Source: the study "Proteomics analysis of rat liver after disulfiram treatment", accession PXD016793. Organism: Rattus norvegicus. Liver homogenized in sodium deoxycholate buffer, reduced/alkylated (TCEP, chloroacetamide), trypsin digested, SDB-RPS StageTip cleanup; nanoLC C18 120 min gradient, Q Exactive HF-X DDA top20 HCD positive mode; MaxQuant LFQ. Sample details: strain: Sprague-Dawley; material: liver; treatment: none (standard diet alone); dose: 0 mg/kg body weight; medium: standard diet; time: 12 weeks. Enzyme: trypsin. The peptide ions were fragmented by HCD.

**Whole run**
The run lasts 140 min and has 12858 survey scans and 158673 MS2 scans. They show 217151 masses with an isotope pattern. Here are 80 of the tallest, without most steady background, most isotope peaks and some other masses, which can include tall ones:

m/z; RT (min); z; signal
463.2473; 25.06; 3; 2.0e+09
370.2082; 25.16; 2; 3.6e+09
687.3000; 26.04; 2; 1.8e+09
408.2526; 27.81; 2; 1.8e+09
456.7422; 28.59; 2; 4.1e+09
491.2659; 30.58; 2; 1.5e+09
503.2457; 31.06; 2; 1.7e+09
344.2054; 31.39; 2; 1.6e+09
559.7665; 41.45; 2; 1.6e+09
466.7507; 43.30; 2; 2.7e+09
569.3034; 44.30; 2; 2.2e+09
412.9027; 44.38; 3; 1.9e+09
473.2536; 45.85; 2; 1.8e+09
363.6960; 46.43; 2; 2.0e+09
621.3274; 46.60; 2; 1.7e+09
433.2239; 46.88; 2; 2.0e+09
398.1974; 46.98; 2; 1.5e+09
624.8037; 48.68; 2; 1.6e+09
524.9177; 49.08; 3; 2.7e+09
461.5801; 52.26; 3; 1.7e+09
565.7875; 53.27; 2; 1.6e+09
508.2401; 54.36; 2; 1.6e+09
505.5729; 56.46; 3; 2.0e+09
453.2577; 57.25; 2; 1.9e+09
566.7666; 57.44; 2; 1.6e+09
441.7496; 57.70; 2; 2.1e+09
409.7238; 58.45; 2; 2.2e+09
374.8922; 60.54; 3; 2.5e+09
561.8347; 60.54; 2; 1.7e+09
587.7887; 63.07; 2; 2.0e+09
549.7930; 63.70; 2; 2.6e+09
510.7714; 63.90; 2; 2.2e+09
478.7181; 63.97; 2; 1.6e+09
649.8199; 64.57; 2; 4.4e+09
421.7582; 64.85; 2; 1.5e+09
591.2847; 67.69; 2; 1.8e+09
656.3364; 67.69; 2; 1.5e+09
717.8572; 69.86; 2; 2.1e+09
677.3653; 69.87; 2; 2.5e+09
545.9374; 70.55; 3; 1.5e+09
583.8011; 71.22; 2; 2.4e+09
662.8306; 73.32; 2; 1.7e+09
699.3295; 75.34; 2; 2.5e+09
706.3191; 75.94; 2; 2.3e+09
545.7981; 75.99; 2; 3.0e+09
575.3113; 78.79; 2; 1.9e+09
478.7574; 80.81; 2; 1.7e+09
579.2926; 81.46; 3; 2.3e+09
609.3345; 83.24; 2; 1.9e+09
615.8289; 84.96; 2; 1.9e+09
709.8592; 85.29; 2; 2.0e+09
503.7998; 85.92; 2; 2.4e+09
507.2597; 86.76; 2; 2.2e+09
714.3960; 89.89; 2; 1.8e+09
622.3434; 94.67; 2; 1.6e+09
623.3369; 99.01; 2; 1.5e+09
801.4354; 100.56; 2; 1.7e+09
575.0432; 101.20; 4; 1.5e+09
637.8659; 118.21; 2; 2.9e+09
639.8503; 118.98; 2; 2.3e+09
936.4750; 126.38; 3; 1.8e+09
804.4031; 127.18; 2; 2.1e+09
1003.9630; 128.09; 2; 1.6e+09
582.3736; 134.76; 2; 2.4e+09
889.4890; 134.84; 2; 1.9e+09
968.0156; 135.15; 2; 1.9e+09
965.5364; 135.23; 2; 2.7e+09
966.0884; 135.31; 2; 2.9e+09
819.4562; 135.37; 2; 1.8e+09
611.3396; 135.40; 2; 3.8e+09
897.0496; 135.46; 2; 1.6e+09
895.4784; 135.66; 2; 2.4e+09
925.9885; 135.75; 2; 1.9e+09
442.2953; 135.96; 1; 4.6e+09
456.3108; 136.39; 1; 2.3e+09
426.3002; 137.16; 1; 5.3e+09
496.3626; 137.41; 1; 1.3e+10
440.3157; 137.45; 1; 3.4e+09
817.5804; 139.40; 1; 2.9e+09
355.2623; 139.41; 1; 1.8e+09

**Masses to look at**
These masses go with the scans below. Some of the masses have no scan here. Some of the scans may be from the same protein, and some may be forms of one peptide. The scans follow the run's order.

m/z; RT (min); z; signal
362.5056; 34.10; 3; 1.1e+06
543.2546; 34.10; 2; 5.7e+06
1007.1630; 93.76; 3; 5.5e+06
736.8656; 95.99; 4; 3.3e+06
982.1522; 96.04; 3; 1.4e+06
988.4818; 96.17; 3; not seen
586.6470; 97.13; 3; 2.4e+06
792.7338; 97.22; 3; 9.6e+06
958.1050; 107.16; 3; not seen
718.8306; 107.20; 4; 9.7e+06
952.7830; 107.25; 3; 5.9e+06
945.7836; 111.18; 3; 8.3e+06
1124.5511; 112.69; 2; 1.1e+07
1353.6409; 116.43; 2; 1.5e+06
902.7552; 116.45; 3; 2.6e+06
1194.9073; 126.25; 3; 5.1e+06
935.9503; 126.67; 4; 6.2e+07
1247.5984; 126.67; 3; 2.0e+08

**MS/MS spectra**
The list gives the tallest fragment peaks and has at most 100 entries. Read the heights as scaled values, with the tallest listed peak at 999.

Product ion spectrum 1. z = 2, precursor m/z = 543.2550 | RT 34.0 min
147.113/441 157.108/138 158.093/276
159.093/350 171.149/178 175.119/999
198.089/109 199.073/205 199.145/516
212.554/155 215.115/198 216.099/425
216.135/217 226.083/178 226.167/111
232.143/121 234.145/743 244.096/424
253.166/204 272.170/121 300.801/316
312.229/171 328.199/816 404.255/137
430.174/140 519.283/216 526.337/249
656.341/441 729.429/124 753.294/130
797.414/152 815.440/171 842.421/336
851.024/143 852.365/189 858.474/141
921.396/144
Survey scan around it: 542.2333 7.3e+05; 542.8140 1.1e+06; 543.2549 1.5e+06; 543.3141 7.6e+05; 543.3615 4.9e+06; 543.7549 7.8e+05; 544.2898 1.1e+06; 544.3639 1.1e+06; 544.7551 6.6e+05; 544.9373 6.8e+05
What it could be: {"NEWHDAVSK": "99%"}
Source protein: Aldehyde dehydrogenase, mitochondrial (Aldh2, P11884) (or a close relative)
Ions assigned: 147.113 -> y1 | 159.093 -> imm W | 216.099 -> a2 | 216.135 -> y2-H2O | 226.083 -> b2-H2O | 234.145 -> y2 | 244.096 -> b2 | 404.255 -> y4 | 430.174 -> b3 | 519.283 -> y5 | 656.341 -> y6 | 753.294 -> b6 | 842.421 -> y7 | 852.365 -> b7 | 921.396 -> b8-H2O

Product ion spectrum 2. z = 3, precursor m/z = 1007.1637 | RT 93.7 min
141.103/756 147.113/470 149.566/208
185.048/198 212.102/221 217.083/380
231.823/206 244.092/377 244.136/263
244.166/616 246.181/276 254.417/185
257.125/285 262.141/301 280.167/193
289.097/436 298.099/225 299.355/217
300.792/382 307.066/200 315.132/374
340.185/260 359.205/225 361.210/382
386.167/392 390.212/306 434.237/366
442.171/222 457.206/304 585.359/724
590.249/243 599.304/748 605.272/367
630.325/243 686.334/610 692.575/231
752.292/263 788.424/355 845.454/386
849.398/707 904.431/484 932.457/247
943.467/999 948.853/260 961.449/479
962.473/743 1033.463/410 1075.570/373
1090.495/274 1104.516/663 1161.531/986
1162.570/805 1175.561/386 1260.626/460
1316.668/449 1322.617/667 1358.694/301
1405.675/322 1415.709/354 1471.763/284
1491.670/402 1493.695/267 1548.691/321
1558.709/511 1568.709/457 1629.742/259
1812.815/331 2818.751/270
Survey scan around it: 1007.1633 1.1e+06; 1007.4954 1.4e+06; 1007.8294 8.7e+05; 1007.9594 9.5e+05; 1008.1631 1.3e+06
What it could be: {"KTFPTVNPSTGEVIC(+57.02)QVAEGNK(+57.02)EDVDK": "60%", "KTFPTVNPSTGEVIC(+57.02)QVAE(+57.02)GNKEDVDK": "5%", "anything else": "35%"}
Source protein: Aldehyde dehydrogenase, mitochondrial (Aldh2, P11884), if the peptide is right
Ions assigned for the first candidate: 147.113 -> y1 | 262.141 -> y2 | 359.205 -> b3-H2O | 361.210 -> y3 | 434.237 -> b8-H2O++ | 605.272 -> y5 | 630.325 -> b12++ | 686.334 -> y12-NH3++ | 788.424 -> b7 | 904.431 -> y7 | 943.467 -> y8-H2O | 961.449 -> y8 | 1090.495 -> y9 | 1161.531 -> y10 | 1260.626 -> y11 | 1358.694 -> b13 | 1471.763 -> b14 | 1548.691 -> y13

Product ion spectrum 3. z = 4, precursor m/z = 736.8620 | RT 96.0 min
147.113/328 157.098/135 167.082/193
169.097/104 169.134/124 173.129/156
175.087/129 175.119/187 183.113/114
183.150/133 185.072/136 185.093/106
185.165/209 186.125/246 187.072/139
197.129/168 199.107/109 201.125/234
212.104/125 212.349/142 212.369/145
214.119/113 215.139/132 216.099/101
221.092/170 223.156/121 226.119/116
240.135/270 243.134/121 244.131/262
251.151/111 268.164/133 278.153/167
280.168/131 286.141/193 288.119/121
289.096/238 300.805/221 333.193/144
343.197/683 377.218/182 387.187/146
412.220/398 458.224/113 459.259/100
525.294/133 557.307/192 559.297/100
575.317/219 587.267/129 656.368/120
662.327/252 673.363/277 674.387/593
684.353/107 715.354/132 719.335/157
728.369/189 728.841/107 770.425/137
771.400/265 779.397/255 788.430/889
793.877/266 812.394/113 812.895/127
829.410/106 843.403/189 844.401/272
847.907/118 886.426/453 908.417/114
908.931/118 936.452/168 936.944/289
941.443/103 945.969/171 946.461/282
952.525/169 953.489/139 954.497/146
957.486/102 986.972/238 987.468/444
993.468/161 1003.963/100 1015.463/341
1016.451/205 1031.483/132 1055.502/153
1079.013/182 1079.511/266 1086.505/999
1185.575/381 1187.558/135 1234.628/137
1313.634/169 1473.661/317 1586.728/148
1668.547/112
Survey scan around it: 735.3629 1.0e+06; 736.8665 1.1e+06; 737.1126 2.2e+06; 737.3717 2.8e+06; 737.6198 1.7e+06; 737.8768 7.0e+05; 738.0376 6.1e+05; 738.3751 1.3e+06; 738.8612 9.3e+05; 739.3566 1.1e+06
What it could be: {"KTFPTVNPSTGEVIC(+57.02)QVAEGNKEDVD(-18.01)K": "90%"}
Source protein: Aldehyde dehydrogenase, mitochondrial (Aldh2, P11884)
Ions assigned: 147.113 -> y1 | 157.098 -> internal PS-CO | 167.082 -> internal PS-H2O | 173.129 -> internal TV-CO | 183.113 -> internal TV-H2O | 185.093 -> internal PS | 186.125 -> internal VN-CO | 187.072 -> internal GE | 199.107 -> internal PT | 201.125 -> internal TV | 212.104 -> internal NP | 214.119 -> internal VN | 226.119 -> y2-H2O | 244.131 -> y2 | 286.141 -> internal PST | 288.119 -> internal TGE | 289.096 -> internal C(+57.02)Q | 343.197 -> y3 | 377.218 -> b3 | 387.187 -> internal TGEV | 412.220 -> internal PTVN | 458.224 -> y4 | 557.307 -> b5-H2O | 575.317 -> b5 | 587.267 -> y5 | 674.387 -> b6 | 770.425 -> b7-H2O | 771.400 -> b7-NH3 | 788.430 -> b7 | 793.877 -> y14++ | 829.410 -> y7 | 886.426 -> y8 | 936.452 -> y17++ | 954.497 -> b9-H2O | 986.972 -> y18++ | 987.468 -> y18++ iso1 | 1015.463 -> y9 | 1079.013 -> y20++ | 1079.511 -> y20++ iso1 | 1086.505 -> y10 | 1185.575 -> y11 | 1313.634 -> y12 | 1473.661 -> y13

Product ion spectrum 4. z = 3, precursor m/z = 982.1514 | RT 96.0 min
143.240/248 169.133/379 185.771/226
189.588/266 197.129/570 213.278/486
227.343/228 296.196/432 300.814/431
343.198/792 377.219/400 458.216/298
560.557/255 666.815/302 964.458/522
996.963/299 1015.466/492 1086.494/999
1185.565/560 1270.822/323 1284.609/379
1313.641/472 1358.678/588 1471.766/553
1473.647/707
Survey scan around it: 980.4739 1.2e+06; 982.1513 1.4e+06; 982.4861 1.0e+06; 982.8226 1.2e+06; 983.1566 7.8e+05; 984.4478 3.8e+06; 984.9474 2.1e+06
What it could be: {"KTFPTVNPSTGEVIC(+57.02)QVAEGNKEDVD(-18.01)K": "35%", "anything else": "65%"}
Source protein: Aldehyde dehydrogenase, mitochondrial (Aldh2, P11884), if the peptide is right
Ions assigned: 343.198 -> y3 | 377.219 -> b3 | 458.216 -> y4 | 1015.466 -> y9 | 1086.494 -> y10 | 1185.565 -> y11 | 1284.609 -> y24++ | 1313.641 -> y12 | 1358.678 -> b13 | 1471.766 -> b14 | 1473.647 -> y13

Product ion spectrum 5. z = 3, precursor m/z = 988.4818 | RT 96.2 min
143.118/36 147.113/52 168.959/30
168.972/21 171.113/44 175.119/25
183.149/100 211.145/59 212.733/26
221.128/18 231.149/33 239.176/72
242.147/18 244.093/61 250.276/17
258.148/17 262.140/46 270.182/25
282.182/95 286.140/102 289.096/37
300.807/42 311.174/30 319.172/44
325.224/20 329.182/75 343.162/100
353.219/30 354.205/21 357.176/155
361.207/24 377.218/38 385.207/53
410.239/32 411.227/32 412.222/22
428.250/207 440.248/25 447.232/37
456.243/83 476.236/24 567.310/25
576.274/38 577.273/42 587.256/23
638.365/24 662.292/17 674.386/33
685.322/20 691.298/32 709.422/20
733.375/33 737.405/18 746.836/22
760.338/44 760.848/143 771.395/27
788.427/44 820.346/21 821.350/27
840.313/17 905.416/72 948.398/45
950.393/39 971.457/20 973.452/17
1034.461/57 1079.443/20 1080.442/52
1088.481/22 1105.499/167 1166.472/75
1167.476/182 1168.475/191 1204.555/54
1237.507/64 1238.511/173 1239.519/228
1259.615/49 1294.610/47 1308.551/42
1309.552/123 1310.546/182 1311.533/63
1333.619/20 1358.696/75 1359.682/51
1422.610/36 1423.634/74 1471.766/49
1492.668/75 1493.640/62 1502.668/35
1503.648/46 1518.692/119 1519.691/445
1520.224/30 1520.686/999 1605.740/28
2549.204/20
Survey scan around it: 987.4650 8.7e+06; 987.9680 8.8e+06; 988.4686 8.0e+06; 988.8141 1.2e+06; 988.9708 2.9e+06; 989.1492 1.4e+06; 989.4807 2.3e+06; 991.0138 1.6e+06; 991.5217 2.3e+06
Against scan 3, this peptide measures about 19.00 Da heavier. Shared peaks include scan 3's b3, b6, b7 and y1. Shifted by that mass: scan 3's y8 to 905.416, y9 to 1034.461, y10 to 1105.499, y11 to 1204.555, y13 to 1492.668.
What it could be: {"KTFPTVNPSTGEVIC(+57.02)QVAEGN(+0.98)KEDVDK": "95%"}
Source protein: Aldehyde dehydrogenase, mitochondrial (Aldh2, P11884)
Ions assigned: 147.113 -> y1 | 262.140 -> y2 | 329.182 -> b6-NH3++ | 361.207 -> y3 | 377.218 -> b3 | 476.236 -> y4 | 587.256 -> y5-H2O | 674.386 -> b6 | 733.375 -> y6 | 746.836 -> y13++ | 771.395 -> b7-NH3 | 788.427 -> b7 | 905.416 -> y8 | 1034.461 -> y9 | 1088.481 -> y10-NH3 | 1105.499 -> y10 | 1204.555 -> y11 | 1259.615 -> b12 | 1358.696 -> b13 | 1471.766 -> b14 | 1492.668 -> y13 | 1605.740 -> y14

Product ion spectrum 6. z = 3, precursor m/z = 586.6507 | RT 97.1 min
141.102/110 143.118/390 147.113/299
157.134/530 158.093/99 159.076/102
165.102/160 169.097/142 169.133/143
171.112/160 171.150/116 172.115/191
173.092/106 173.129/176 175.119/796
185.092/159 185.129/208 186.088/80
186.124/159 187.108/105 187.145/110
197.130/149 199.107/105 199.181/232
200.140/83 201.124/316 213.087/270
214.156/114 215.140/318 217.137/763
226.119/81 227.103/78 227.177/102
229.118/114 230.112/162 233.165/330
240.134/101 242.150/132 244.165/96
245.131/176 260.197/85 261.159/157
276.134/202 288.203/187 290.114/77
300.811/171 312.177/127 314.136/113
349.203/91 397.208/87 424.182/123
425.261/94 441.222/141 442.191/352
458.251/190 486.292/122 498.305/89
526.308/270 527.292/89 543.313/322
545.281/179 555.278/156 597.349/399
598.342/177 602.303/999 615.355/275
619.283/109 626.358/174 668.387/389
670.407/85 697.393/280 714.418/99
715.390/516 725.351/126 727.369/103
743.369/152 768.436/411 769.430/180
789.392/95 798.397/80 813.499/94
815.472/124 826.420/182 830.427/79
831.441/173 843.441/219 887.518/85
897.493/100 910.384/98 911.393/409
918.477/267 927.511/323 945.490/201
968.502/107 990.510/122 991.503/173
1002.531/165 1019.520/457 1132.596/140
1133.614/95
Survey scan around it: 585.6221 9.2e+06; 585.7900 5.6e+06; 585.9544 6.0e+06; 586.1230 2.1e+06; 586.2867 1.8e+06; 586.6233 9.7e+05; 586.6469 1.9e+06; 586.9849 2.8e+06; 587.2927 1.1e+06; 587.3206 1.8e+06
What it could be: {"AVK(+57.02)AAQAAFQLGSPWR": "65%", "anything else": "35%"}
Source protein: Aldehyde dehydrogenase, mitochondrial (Aldh2, P11884), if the peptide is right
Ions assigned: 143.118 -> a2 | 158.093 -> y1-NH3 | 171.112 -> b2 | 175.119 -> y1 | 349.203 -> b7++ | 441.222 -> y3-NH3 | 458.251 -> y3 | 498.305 -> b5 | 545.281 -> y4 | 598.342 -> b12-H2O++ | 602.303 -> y5 | 626.358 -> b6 | 697.393 -> b7 | 715.390 -> y6 | 768.436 -> b8 | 826.420 -> y7-NH3 | 843.441 -> y7 | 897.493 -> b9-H2O | 990.510 -> y8 | 1132.596 -> y10

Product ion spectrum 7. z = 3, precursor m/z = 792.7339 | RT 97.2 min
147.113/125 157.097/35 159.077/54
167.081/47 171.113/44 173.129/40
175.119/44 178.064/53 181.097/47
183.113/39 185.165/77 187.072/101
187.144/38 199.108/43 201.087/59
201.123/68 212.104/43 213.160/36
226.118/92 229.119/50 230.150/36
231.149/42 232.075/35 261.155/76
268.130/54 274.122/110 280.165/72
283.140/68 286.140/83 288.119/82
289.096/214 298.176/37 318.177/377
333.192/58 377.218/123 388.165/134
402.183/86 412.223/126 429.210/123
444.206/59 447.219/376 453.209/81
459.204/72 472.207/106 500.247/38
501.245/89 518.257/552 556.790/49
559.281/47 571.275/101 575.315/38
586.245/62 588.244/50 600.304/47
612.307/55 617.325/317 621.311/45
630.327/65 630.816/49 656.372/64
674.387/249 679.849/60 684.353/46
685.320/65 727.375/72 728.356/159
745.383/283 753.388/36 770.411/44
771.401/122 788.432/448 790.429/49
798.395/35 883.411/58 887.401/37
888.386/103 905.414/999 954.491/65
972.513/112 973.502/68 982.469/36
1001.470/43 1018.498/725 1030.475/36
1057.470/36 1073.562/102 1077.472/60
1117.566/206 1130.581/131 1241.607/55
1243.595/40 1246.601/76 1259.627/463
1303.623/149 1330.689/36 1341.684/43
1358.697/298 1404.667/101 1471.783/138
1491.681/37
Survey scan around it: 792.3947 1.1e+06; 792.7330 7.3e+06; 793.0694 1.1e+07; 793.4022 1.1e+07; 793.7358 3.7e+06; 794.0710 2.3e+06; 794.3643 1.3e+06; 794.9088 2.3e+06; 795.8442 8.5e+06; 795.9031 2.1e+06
Against scan 3, this peptide measures about 568.24 Da lighter. The peaks in common include scan 3's b3, b5, b6, b7 and y1. Moved by the same mass: scan 3's y9 to 447.219 (y4 here), y10 to 518.257 (y5 here), y11 to 617.325 (y6 here), y12 to 745.383 (y7 here), y13 to 905.414 (y8 here).
What it could be: {"KTFPTVNPSTGEVIC(+57.02)QVAEGNK": "99%"}
Source protein: Aldehyde dehydrogenase, mitochondrial (Aldh2, P11884)
Ions assigned: 147.113 -> y1 | 159.077 -> internal TG | 171.113 -> internal VA | 173.129 -> internal TV-CO | 181.097 -> internal PT-H2O | 183.113 -> internal TV-H2O | 185.165 -> internal VI-CO | 187.072 -> internal GE | 199.108 -> internal PT | 201.087 -> internal AE | 201.123 -> internal TV | 212.104 -> internal NP | 213.160 -> internal VI | 229.119 -> internal EV | 230.150 -> b2 | 261.155 -> y2 | 268.130 -> internal PST-H2O | 274.122 -> internal IC(+57.02) | 280.165 -> internal PTV-H2O | 286.140 -> internal PST | 288.119 -> internal TGE | 289.096 -> internal C(+57.02)Q | 298.176 -> internal PTV | 318.177 -> y3 | 377.218 -> b3 | 388.165 -> internal C(+57.02)QV | 402.183 -> internal IC(+57.02)Q | 429.210 -> y4-H2O | 444.206 -> y8-H2O++ | 447.219 -> y4 | 453.209 -> y8++ | 459.204 -> internal C(+57.02)QVA | 472.207 -> internal PSTGE | 500.247 -> y5-H2O | 501.245 -> y9-NH3++ | 518.257 -> y5 | 556.790 -> b11-H2O++ | 571.275 -> internal PSTGEV | 575.315 -> b5 | 600.304 -> y6-NH3 | 617.325 -> y6 | 621.311 -> b12-H2O++ | 656.372 -> b6-H2O | 674.387 -> b6 | 679.849 -> b13++ | 727.375 -> y7-H2O | 728.356 -> y7-NH3 | 745.383 -> y7 | 771.401 -> b7-NH3 | 788.432 -> b7 | 887.401 -> y8-H2O | 888.386 -> y8-NH3 | 905.414 -> y8 | 972.513 -> b9 | 1001.470 -> y9-NH3 | 1018.498 -> y9 | 1073.562 -> b10 | 1117.566 -> y10 | 1130.581 -> b11 | 1241.607 -> b12-H2O | 1246.601 -> y11 | 1259.627 -> b12 | 1303.623 -> y12 | 1358.697 -> b13 | 1404.667 -> y13 | 1471.783 -> b14

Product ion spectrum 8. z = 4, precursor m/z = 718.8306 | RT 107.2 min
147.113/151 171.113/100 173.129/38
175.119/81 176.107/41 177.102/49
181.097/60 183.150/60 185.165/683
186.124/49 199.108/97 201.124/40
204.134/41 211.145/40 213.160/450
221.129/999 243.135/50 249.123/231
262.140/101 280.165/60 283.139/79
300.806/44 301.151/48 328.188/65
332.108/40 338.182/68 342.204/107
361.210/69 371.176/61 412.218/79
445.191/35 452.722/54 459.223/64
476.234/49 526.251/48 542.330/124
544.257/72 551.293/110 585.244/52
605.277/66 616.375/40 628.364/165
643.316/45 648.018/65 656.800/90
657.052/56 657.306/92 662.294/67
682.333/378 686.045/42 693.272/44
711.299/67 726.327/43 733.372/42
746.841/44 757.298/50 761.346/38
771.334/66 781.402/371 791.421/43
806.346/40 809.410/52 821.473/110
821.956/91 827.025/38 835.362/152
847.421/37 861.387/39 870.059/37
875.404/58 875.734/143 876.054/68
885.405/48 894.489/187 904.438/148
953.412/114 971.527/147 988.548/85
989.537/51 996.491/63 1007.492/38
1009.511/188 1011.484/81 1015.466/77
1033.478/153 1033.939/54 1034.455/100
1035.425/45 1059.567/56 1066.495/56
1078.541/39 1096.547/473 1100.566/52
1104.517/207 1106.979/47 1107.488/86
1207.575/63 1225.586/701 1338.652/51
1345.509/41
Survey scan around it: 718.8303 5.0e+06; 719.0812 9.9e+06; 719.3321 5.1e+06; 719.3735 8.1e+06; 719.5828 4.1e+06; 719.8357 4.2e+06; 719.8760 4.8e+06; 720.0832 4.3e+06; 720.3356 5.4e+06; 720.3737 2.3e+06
What it could be: {"TFPTVNPSTGEVIC(+57.02)QVAEGNKEDVDK + a calcium ion in place of two protons (+37.947 Da) (site open)": "40%", "anything else": "60%"}
Source protein: Aldehyde dehydrogenase, mitochondrial (Aldh2, P11884), if the peptide is right
Ions assigned: 147.113 -> y1 | 221.129 -> a2 | 249.123 -> b2 | 262.140 -> y2 | 283.139 -> y7+++ | 361.210 -> y3 | 412.218 -> internal PTVN | 452.722 -> y8++ | 476.234 -> y4 | 605.277 -> y5 | 656.800 -> y24++++ | 657.052 -> y24++++ iso1 | 657.306 -> y24++++ iso2 | 733.372 -> y6 | 847.421 -> y7 | 875.404 -> y24+++ | 875.734 -> y24+++ iso1 | 904.438 -> y8 | 1015.466 -> y9-H2O | 1033.478 -> y9 | 1104.517 -> y10 | 1106.979 -> y20++ | 1107.488 -> y20++ iso1

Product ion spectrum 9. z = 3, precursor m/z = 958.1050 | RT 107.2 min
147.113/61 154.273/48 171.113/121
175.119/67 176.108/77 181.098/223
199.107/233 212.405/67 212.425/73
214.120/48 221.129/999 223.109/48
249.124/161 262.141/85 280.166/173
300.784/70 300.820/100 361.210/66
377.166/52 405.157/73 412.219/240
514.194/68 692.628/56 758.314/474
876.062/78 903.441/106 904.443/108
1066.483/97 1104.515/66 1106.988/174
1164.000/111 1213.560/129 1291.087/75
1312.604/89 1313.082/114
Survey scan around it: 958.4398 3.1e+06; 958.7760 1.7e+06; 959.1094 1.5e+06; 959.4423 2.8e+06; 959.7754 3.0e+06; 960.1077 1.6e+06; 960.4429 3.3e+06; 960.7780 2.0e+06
What it could be: {"TFPTVNPSTGEVIC(+57.02)QVAEGNKEDVDK and a calcium ion in place of two protons (+37.947 Da), position not fixed by the fragments": "40%", "anything else": "60%"}
Source protein: Aldehyde dehydrogenase, mitochondrial (Aldh2, P11884), if the peptide is right
Ions assigned: 147.113 -> y1 | 171.113 -> internal VA | 181.098 -> internal PT-H2O | 199.107 -> internal PT | 214.120 -> internal VN | 221.129 -> a2 | 249.124 -> b2 | 262.141 -> y2 | 361.210 -> y3 | 412.219 -> internal PTVN | 904.443 -> y8 | 1104.515 -> y10 | 1106.988 -> y20++ | 1164.000 -> y21++ | 1213.560 -> y22++ | 1312.604 -> y24++

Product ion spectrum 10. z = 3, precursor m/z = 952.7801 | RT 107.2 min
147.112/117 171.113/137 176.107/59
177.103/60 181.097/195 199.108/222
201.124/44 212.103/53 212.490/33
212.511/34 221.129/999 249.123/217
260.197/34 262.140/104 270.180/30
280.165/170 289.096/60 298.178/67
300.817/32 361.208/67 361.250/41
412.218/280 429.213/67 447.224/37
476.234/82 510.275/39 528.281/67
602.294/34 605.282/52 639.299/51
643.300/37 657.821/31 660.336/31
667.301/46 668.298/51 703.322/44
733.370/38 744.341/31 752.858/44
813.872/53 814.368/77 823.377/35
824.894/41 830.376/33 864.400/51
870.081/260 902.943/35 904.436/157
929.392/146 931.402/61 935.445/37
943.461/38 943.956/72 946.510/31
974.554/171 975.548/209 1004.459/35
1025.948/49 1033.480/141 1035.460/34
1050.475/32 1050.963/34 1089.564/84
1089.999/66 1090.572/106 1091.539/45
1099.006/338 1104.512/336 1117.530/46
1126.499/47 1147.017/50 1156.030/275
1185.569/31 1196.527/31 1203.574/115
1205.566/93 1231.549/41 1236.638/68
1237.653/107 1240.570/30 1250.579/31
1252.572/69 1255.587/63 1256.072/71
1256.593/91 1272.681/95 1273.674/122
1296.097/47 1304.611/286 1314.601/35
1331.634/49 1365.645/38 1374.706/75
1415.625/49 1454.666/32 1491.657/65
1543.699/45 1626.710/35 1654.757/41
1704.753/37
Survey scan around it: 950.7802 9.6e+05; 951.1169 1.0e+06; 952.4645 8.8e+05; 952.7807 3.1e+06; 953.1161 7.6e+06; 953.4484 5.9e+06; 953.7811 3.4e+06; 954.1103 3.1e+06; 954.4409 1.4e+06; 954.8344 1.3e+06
Compared with scan 5, this peptide measures about 107.11 Da lighter. The peaks in common include that scan's y1, y2, y3, y4 and y6.
What it could be: {"TFPTVNPSTGEVIC(+57.02)QVAEGNKEDVDK plus a sodium ion in place of a proton (+21.982 Da), site not determined": "90%"}
Source protein: Aldehyde dehydrogenase, mitochondrial (Aldh2, P11884)
Ions assigned: 147.112 -> y1 | 171.113 -> internal VA | 181.097 -> internal PT-H2O | 199.108 -> internal PT | 201.124 -> internal TV | 212.103 -> internal NP | 221.129 -> a2 | 249.123 -> b2 | 262.140 -> y2 | 280.165 -> internal PTV-H2O | 289.096 -> internal C(+57.02)Q | 298.178 -> internal PTV | 361.208 -> y3 | 412.218 -> internal PTVN | 429.213 -> b4-H2O | 447.224 -> b4 | 476.234 -> y4 | 528.281 -> b5-H2O | 602.294 -> y11++ | 605.282 -> y5 | 643.300 -> b6-NH3 | 657.821 -> y12-NH3++ | 660.336 -> b6 | 733.370 -> y6 | 830.376 -> y7-NH3 | 870.081 -> y24+++ | 904.436 -> y8 | 1033.480 -> y9 | 1050.475 -> y19++ | 1089.999 -> y20-H2O++ | 1099.006 -> y20++ | 1104.512 -> y10 | 1117.530 -> b21-H2O++ | 1147.017 -> y21-H2O++ | 1156.030 -> y21++ | 1185.569 -> y11-H2O | 1203.574 -> y11 | 1205.566 -> y22++ | 1252.572 -> b12 | 1256.072 -> y23++ | 1296.097 -> y24-NH3++ | 1304.611 -> y24++ | 1314.601 -> y12-NH3 | 1331.634 -> y12 | 1365.645 -> b13 | 1491.657 -> y13

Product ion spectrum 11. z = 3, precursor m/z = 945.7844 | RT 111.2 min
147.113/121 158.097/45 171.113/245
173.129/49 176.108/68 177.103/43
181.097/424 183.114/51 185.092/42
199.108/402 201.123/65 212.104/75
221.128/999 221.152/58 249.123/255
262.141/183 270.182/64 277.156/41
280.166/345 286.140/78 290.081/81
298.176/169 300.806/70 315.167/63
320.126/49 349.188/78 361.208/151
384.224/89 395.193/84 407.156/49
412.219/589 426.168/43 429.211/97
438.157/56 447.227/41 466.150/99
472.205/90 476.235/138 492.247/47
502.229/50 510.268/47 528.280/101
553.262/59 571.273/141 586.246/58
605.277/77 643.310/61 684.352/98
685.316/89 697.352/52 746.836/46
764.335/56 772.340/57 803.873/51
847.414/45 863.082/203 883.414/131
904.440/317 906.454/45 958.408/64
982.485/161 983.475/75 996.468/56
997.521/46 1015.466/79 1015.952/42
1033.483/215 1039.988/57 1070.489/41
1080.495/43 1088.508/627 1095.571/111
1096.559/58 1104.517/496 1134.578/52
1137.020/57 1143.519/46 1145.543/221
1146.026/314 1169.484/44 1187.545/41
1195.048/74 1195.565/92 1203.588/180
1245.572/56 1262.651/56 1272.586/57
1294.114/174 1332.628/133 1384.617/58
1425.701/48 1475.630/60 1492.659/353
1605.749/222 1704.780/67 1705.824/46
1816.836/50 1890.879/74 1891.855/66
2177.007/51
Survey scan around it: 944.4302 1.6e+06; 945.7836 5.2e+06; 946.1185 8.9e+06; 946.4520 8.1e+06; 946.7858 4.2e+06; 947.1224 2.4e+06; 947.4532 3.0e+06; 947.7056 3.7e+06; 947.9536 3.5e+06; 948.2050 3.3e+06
Against scan 5, this peptide measures about 128.09 Da lighter. Recurring here: that scan's y1, y2, y3, y4, y13, y13++ and y14. Moved by the same mass: that scan's b3 to 249.123 (b2 here), y6 to 605.277 (y5 here).
What it could be: {"TFPTVNPSTGEVIC(+57.02)Q(+0.98)VAEGNKEDVDK": "99%"}
Source protein: Aldehyde dehydrogenase, mitochondrial (Aldh2, P11884)
Ions assigned: 147.113 -> y1 | 171.113 -> internal VA | 173.129 -> internal TV-CO | 181.097 -> internal PT-H2O | 183.114 -> internal TV-H2O | 185.092 -> internal PS | 199.108 -> internal PT | 201.123 -> internal TV | 212.104 -> internal NP | 221.128 -> a2 | 249.123 -> b2 | 262.141 -> y2 | 280.166 -> internal PTV-H2O | 286.140 -> internal PST | 290.081 -> internal C(+57.02)Q(+0.98) | 298.176 -> internal PTV | 315.167 -> internal TVN | 361.208 -> y3 | 412.219 -> internal PTVN | 429.211 -> b4-H2O | 447.227 -> b4 | 472.205 -> internal PSTGE | 476.235 -> y4 | 528.280 -> b5-H2O | 571.273 -> internal PSTGEV | 605.277 -> y5 | 643.310 -> b6-NH3 | 746.836 -> y13++ | 847.414 -> y7 | 863.082 -> y24+++ | 904.440 -> y8 | 996.468 -> y18++ | 1015.466 -> y9-H2O | 1033.483 -> y9 | 1039.988 -> y19++ | 1088.508 -> y20++ | 1104.517 -> y10 | 1137.020 -> y21-NH3++ | 1145.543 -> y21++ | 1195.048 -> y22++ | 1203.588 -> y11 | 1245.572 -> y23++ | 1294.114 -> y24++ | 1332.628 -> y12 | 1475.630 -> y13-NH3 | 1492.659 -> y13 | 1605.749 -> y14 | 1816.836 -> y16-NH3 | 1890.879 -> y17

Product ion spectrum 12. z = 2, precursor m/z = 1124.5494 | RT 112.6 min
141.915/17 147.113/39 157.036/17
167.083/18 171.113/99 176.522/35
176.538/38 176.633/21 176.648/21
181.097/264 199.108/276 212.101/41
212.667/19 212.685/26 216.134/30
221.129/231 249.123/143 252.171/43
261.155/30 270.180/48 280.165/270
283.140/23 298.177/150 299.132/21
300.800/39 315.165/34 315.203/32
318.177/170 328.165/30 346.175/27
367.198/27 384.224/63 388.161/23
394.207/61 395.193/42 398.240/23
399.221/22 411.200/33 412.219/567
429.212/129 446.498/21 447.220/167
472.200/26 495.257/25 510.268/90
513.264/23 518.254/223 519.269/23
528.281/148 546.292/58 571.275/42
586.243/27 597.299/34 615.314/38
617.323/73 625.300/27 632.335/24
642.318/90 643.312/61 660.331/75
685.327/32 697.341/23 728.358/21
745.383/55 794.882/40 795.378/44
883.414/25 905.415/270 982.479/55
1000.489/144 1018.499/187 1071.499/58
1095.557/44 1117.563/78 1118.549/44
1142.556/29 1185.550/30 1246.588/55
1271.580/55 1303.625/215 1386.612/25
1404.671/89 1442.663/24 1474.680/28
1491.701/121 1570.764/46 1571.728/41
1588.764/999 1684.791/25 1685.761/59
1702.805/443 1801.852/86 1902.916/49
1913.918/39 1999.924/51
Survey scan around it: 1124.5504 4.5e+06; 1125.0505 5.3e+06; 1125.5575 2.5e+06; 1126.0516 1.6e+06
Compared with scan 7, this peptide measures about 128.10 Da lighter. The peaks in common include scan 7's y6, y7, y8, y9, y10, y11, y12 and y13. Shifted by that mass: that scan's b3 to 249.123 (b2 here), b5 to 447.220 (b4 here), b6 to 546.292 (b5 here), b7 to 660.331 (b6 here).
What it could be: {"TFPTVNPSTGEVIC(+57.02)QVAEGNK": "99%"}
Source protein: Aldehyde dehydrogenase, mitochondrial (Aldh2, P11884)
Ions assigned: 147.113 -> y1 | 171.113 -> internal VA | 181.097 -> internal PT-H2O | 199.108 -> internal PT | 212.101 -> internal NP | 221.129 -> a2 | 249.123 -> b2 | 261.155 -> y2 | 280.165 -> internal PTV-H2O | 298.177 -> internal PTV | 299.132 -> internal NPS | 315.165 -> internal TVN | 318.177 -> y3 | 328.165 -> b3-H2O | 346.175 -> b3 | 388.161 -> internal C(+57.02)QV | 399.221 -> internal GEVI | 412.219 -> internal PTVN | 429.212 -> b4-H2O | 447.220 -> b4 | 472.200 -> internal PSTGE | 518.254 -> y5 | 528.281 -> b5-H2O | 546.292 -> b5 | 617.323 -> y6 | 632.335 -> a6 | 642.318 -> b6-H2O | 643.312 -> b6-NH3 | 660.331 -> b6 | 728.358 -> y7-NH3 | 745.383 -> y7 | 794.882 -> y15++ | 795.378 -> y15++ iso1 | 905.415 -> y8 | 1000.489 -> y19++ | 1018.499 -> y9 | 1117.563 -> y10 | 1246.588 -> y11 | 1303.625 -> y12 | 1404.671 -> y13 | 1474.680 -> y14-NH3 | 1491.701 -> y14 | 1570.764 -> y15-H2O | 1571.728 -> y15-NH3 | 1588.764 -> y15 | 1684.791 -> y16-H2O | 1685.761 -> y16-NH3 | 1702.805 -> y16 | 1801.852 -> b17 | 1902.916 -> y18 | 1913.918 -> b18-NH3

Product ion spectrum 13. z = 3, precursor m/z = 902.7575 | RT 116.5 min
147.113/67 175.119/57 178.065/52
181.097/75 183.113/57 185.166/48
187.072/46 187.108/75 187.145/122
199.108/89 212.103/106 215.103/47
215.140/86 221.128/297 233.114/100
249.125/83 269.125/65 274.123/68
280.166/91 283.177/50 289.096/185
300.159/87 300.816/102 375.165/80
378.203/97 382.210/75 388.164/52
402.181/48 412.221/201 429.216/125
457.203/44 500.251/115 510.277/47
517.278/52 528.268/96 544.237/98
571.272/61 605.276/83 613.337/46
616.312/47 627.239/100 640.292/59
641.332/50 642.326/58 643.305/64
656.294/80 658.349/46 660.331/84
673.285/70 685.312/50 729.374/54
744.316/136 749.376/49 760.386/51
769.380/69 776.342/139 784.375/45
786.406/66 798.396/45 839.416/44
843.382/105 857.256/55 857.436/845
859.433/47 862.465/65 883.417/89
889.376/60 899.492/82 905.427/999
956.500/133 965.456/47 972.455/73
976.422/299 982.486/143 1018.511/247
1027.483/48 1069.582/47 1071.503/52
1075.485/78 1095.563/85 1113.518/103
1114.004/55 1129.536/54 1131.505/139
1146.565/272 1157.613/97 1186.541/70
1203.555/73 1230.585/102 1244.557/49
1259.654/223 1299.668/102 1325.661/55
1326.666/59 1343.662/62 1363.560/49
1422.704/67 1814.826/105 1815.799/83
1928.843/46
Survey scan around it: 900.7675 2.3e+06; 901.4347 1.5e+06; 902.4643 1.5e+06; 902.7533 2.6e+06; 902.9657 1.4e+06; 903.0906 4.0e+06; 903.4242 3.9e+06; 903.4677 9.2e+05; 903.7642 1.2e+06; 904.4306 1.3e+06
Relative to scan 12, this peptide measures about 458.17 Da heavier. The peaks in common include scan 12's b2 and b6. Shifted by that mass: scan 12's y1 to 605.276 (y5 here), y3 to 776.342 (y7 here), y5 to 976.422 (y9 here), y6 to 1075.485 (y10 here), y7 to 1203.555 (y11 here).
What it could be: {"TFPTVNPSTGEVIC(+57.02)QVAEGNKEDVD": "90%"}
Source protein: Aldehyde dehydrogenase, mitochondrial (Aldh2, P11884)
Ions assigned: 215.103 -> y2-H2O | 221.128 -> a2 | 233.114 -> y2 | 249.125 -> b2 | 388.164 -> internal C(+57.02)QV | 402.181 -> internal IC(+57.02)Q | 412.221 -> internal PTVN | 429.216 -> b4-H2O | 571.272 -> internal PSTGEV | 605.276 -> y5 | 642.326 -> b6-H2O | 643.305 -> b6-NH3 | 660.331 -> b6 | 673.285 -> y12-H2O++ | 776.342 -> y7 | 976.422 -> y9 | 1075.485 -> y10 | 1113.518 -> b11-H2O | 1186.541 -> y11-NH3 | 1203.555 -> y11 | 1230.585 -> b12 | 1325.661 -> b13-H2O | 1326.666 -> b13-NH3 | 1343.662 -> b13 | 1363.560 -> y12

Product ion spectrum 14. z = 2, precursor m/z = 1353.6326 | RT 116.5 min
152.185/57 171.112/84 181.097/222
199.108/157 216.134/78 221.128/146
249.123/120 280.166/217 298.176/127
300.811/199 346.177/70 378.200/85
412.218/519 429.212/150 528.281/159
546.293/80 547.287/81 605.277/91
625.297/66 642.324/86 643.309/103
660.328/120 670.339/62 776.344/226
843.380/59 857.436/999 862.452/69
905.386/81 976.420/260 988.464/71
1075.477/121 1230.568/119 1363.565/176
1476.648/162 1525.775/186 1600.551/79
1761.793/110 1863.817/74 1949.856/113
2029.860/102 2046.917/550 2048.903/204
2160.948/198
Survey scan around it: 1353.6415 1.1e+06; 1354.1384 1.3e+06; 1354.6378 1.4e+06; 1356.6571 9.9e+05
Same neutral mass as scan 13, in a different charge state and at about the same time. Recurring here: that scan's b2, b6, y5, y7, y9, y10 and y12.
What it could be: {"TFPTVNPSTGEVIC(+57.02)QVAEGNKEDVD": "99%"}
Source protein: Aldehyde dehydrogenase, mitochondrial (Aldh2, P11884)
Ions assigned: 171.112 -> internal VA | 181.097 -> internal PT-H2O | 199.108 -> internal PT | 221.128 -> a2 | 249.123 -> b2 | 280.166 -> internal PTV-H2O | 298.176 -> internal PTV | 346.177 -> b3 | 412.218 -> internal PTVN | 429.212 -> b4-H2O | 528.281 -> b5-H2O | 546.293 -> b5 | 605.277 -> y5 | 642.324 -> b6-H2O | 643.309 -> b6-NH3 | 660.328 -> b6 | 776.344 -> y7 | 905.386 -> y8 | 976.420 -> y9 | 1075.477 -> y10 | 1363.565 -> y12 | 1476.648 -> y13 | 1761.793 -> y16 | 1949.856 -> y18 | 2046.917 -> y19 | 2160.948 -> y20

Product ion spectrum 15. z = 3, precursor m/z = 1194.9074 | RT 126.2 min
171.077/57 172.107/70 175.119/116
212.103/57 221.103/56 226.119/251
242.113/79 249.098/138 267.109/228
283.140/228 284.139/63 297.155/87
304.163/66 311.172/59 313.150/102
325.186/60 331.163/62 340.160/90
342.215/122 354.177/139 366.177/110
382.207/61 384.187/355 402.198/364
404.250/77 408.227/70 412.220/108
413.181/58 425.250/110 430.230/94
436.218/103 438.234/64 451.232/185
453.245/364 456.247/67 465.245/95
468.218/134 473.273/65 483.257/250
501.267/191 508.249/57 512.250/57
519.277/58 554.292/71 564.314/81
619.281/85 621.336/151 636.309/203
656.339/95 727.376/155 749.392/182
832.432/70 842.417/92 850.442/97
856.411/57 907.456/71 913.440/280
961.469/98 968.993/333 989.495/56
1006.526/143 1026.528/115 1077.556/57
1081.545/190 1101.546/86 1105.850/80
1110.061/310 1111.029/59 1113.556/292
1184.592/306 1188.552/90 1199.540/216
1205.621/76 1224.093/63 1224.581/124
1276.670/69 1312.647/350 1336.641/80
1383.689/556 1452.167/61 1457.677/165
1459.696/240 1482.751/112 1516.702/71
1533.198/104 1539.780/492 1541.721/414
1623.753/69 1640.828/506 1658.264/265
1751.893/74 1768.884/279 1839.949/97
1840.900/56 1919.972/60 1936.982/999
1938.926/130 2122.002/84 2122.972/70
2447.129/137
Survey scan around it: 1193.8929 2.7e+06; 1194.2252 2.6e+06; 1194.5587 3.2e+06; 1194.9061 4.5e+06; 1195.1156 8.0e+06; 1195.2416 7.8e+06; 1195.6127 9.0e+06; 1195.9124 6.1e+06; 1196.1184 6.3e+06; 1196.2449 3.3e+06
Against scan 1, this peptide measures about 2497.20 Da heavier. Shared peaks include scan 1's y4, y5, y6 and y7.
What it could be: {"AATSAVPAPNQQPEVFC(+57.02)NQIFINNEWHDAVSK": "90%"}
Source protein: Aldehyde dehydrogenase, mitochondrial (Aldh2, P11884)
Ions assigned: 226.119 -> b3-H2O | 283.140 -> internal APN | 313.150 -> b4-H2O | 331.163 -> b4 | 340.160 -> internal PNQ | 354.177 -> internal QQP | 384.187 -> b5-H2O | 402.198 -> b5 | 404.250 -> y4 | 468.218 -> internal PNQQ | 473.273 -> a6 | 483.257 -> b6-H2O | 501.267 -> b6 | 508.249 -> internal PAPNQ | 519.277 -> y5 | 636.309 -> internal PAPNQQ | 656.339 -> y6 | 842.417 -> y7 | 1111.029 -> y18++ | 1199.540 -> y10 | 1224.093 -> y20++ | 1312.647 -> y11 | 1457.677 -> y24++ | 1459.696 -> y12 | 1533.198 -> y26-NH3++ | 1541.721 -> y26++ | 2122.002 -> y17 | 2447.129 -> y20

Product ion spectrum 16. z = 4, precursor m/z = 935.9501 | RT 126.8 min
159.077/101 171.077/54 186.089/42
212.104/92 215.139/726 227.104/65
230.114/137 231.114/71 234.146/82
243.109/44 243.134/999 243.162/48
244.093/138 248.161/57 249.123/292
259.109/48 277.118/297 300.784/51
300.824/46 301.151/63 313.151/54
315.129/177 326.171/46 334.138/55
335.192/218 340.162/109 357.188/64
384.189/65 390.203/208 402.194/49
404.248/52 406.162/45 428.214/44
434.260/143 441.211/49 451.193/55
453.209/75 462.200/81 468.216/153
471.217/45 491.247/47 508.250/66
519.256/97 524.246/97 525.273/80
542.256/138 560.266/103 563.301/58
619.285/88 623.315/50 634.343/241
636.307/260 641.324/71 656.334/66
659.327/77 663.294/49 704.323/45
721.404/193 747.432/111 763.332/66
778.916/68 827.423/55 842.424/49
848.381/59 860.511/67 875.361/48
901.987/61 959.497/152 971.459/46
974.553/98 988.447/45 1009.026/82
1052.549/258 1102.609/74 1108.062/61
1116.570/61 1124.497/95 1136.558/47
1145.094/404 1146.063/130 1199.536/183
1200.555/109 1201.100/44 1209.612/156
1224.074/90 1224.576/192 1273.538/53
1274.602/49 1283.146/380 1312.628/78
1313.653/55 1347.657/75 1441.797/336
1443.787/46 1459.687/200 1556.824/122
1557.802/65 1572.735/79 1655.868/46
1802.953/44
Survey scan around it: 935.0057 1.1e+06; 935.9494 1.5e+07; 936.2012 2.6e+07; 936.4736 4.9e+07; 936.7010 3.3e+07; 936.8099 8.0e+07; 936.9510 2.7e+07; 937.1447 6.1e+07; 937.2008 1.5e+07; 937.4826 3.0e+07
Compared with scan 15, this peptide measures about 158.07 Da heavier. Shared peaks include scan 15's y4, y6, y7, y10, y11, y12 and y20++. Moved by the same mass: scan 15's b5 to 560.266 (b7 here), b6 to 659.327 (b8 here).
What it could be: {"SAAATSAVPAPNQQPEVFC(+57.02)NQIFINNEWHDAVSK": "90%"}
Source protein: Aldehyde dehydrogenase, mitochondrial (Aldh2, P11884)
Ions assigned: 159.077 -> b2 | 212.104 -> b3-H2O | 230.114 -> b3 | 234.146 -> y2 | 301.151 -> b4 | 384.189 -> b5-H2O | 402.194 -> b5 | 404.248 -> y4 | 471.217 -> b6-H2O | 542.256 -> b7-H2O | 560.266 -> b7 | 641.324 -> b8-H2O | 656.334 -> y6 | 659.327 -> b8 | 827.423 -> b10 | 842.424 -> y7 | 971.459 -> y8 | 1199.536 -> y10 | 1224.074 -> y20++ | 1224.576 -> y20++ iso1 | 1312.628 -> y11 | 1459.687 -> y12

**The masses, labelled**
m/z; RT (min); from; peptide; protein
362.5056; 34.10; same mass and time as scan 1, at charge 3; NEWHDAVSK; Aldh2 (or a close relative)
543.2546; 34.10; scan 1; NEWHDAVSK; Aldh2 (or a close relative)
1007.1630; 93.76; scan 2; KTFPTVNPSTGEVIC(+57.02)QVAEGNK(+57.02)EDVDK (uncertain); Aldh2, if the peptide is right
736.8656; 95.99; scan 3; KTFPTVNPSTGEVIC(+57.02)QVAEGNKEDVD(-18.01)K; Aldh2
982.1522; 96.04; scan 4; KTFPTVNPSTGEVIC(+57.02)QVAEGNKEDVD(-18.01)K (only a guess); Aldh2, if the peptide is right
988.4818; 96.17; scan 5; KTFPTVNPSTGEVIC(+57.02)QVAEGN(+0.98)KEDVDK; Aldh2
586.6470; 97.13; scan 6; AVK(+57.02)AAQAAFQLGSPWR (uncertain); Aldh2, if the peptide is right
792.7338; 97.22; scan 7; KTFPTVNPSTGEVIC(+57.02)QVAEGNK; Aldh2
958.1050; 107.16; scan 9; TFPTVNPSTGEVIC(+57.02)QVAEGNKEDVDK + a calcium ion in place of two protons (+37.947 Da) (site open) (only a guess); Aldh2, if the peptide is right
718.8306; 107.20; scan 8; TFPTVNPSTGEVIC(+57.02)QVAEGNKEDVDK plus a calcium ion in place of two protons (+37.947 Da), site not determined (only a guess); Aldh2, if the peptide is right
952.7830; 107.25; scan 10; TFPTVNPSTGEVIC(+57.02)QVAEGNKEDVDK + a sodium ion in place of a proton (+21.982 Da) (site open); Aldh2
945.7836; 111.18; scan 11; TFPTVNPSTGEVIC(+57.02)Q(+0.98)VAEGNKEDVDK; Aldh2
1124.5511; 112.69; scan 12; TFPTVNPSTGEVIC(+57.02)QVAEGNK; Aldh2
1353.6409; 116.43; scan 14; TFPTVNPSTGEVIC(+57.02)QVAEGNKEDVD; Aldh2
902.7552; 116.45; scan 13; TFPTVNPSTGEVIC(+57.02)QVAEGNKEDVD; Aldh2
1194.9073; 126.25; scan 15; AATSAVPAPNQQPEVFC(+57.02)NQIFINNEWHDAVSK; Aldh2
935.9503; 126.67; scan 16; SAAATSAVPAPNQQPEVFC(+57.02)NQIFINNEWHDAVSK; Aldh2
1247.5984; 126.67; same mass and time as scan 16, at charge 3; SAAATSAVPAPNQQPEVFC(+57.02)NQIFINNEWHDAVSK; Aldh2

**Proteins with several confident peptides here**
- Scans 1, 3, 5, 7, 10, 11, 12, 13, 14, 15 and 16: 8 peptides of Aldehyde dehydrogenase, mitochondrial (Aldh2, P11884). These scans cover residues 20-80 of its 519 residues. 1 of the peptides could also come from a close relative. Scans 2, 4, 6, 8 and 9 may belong here too.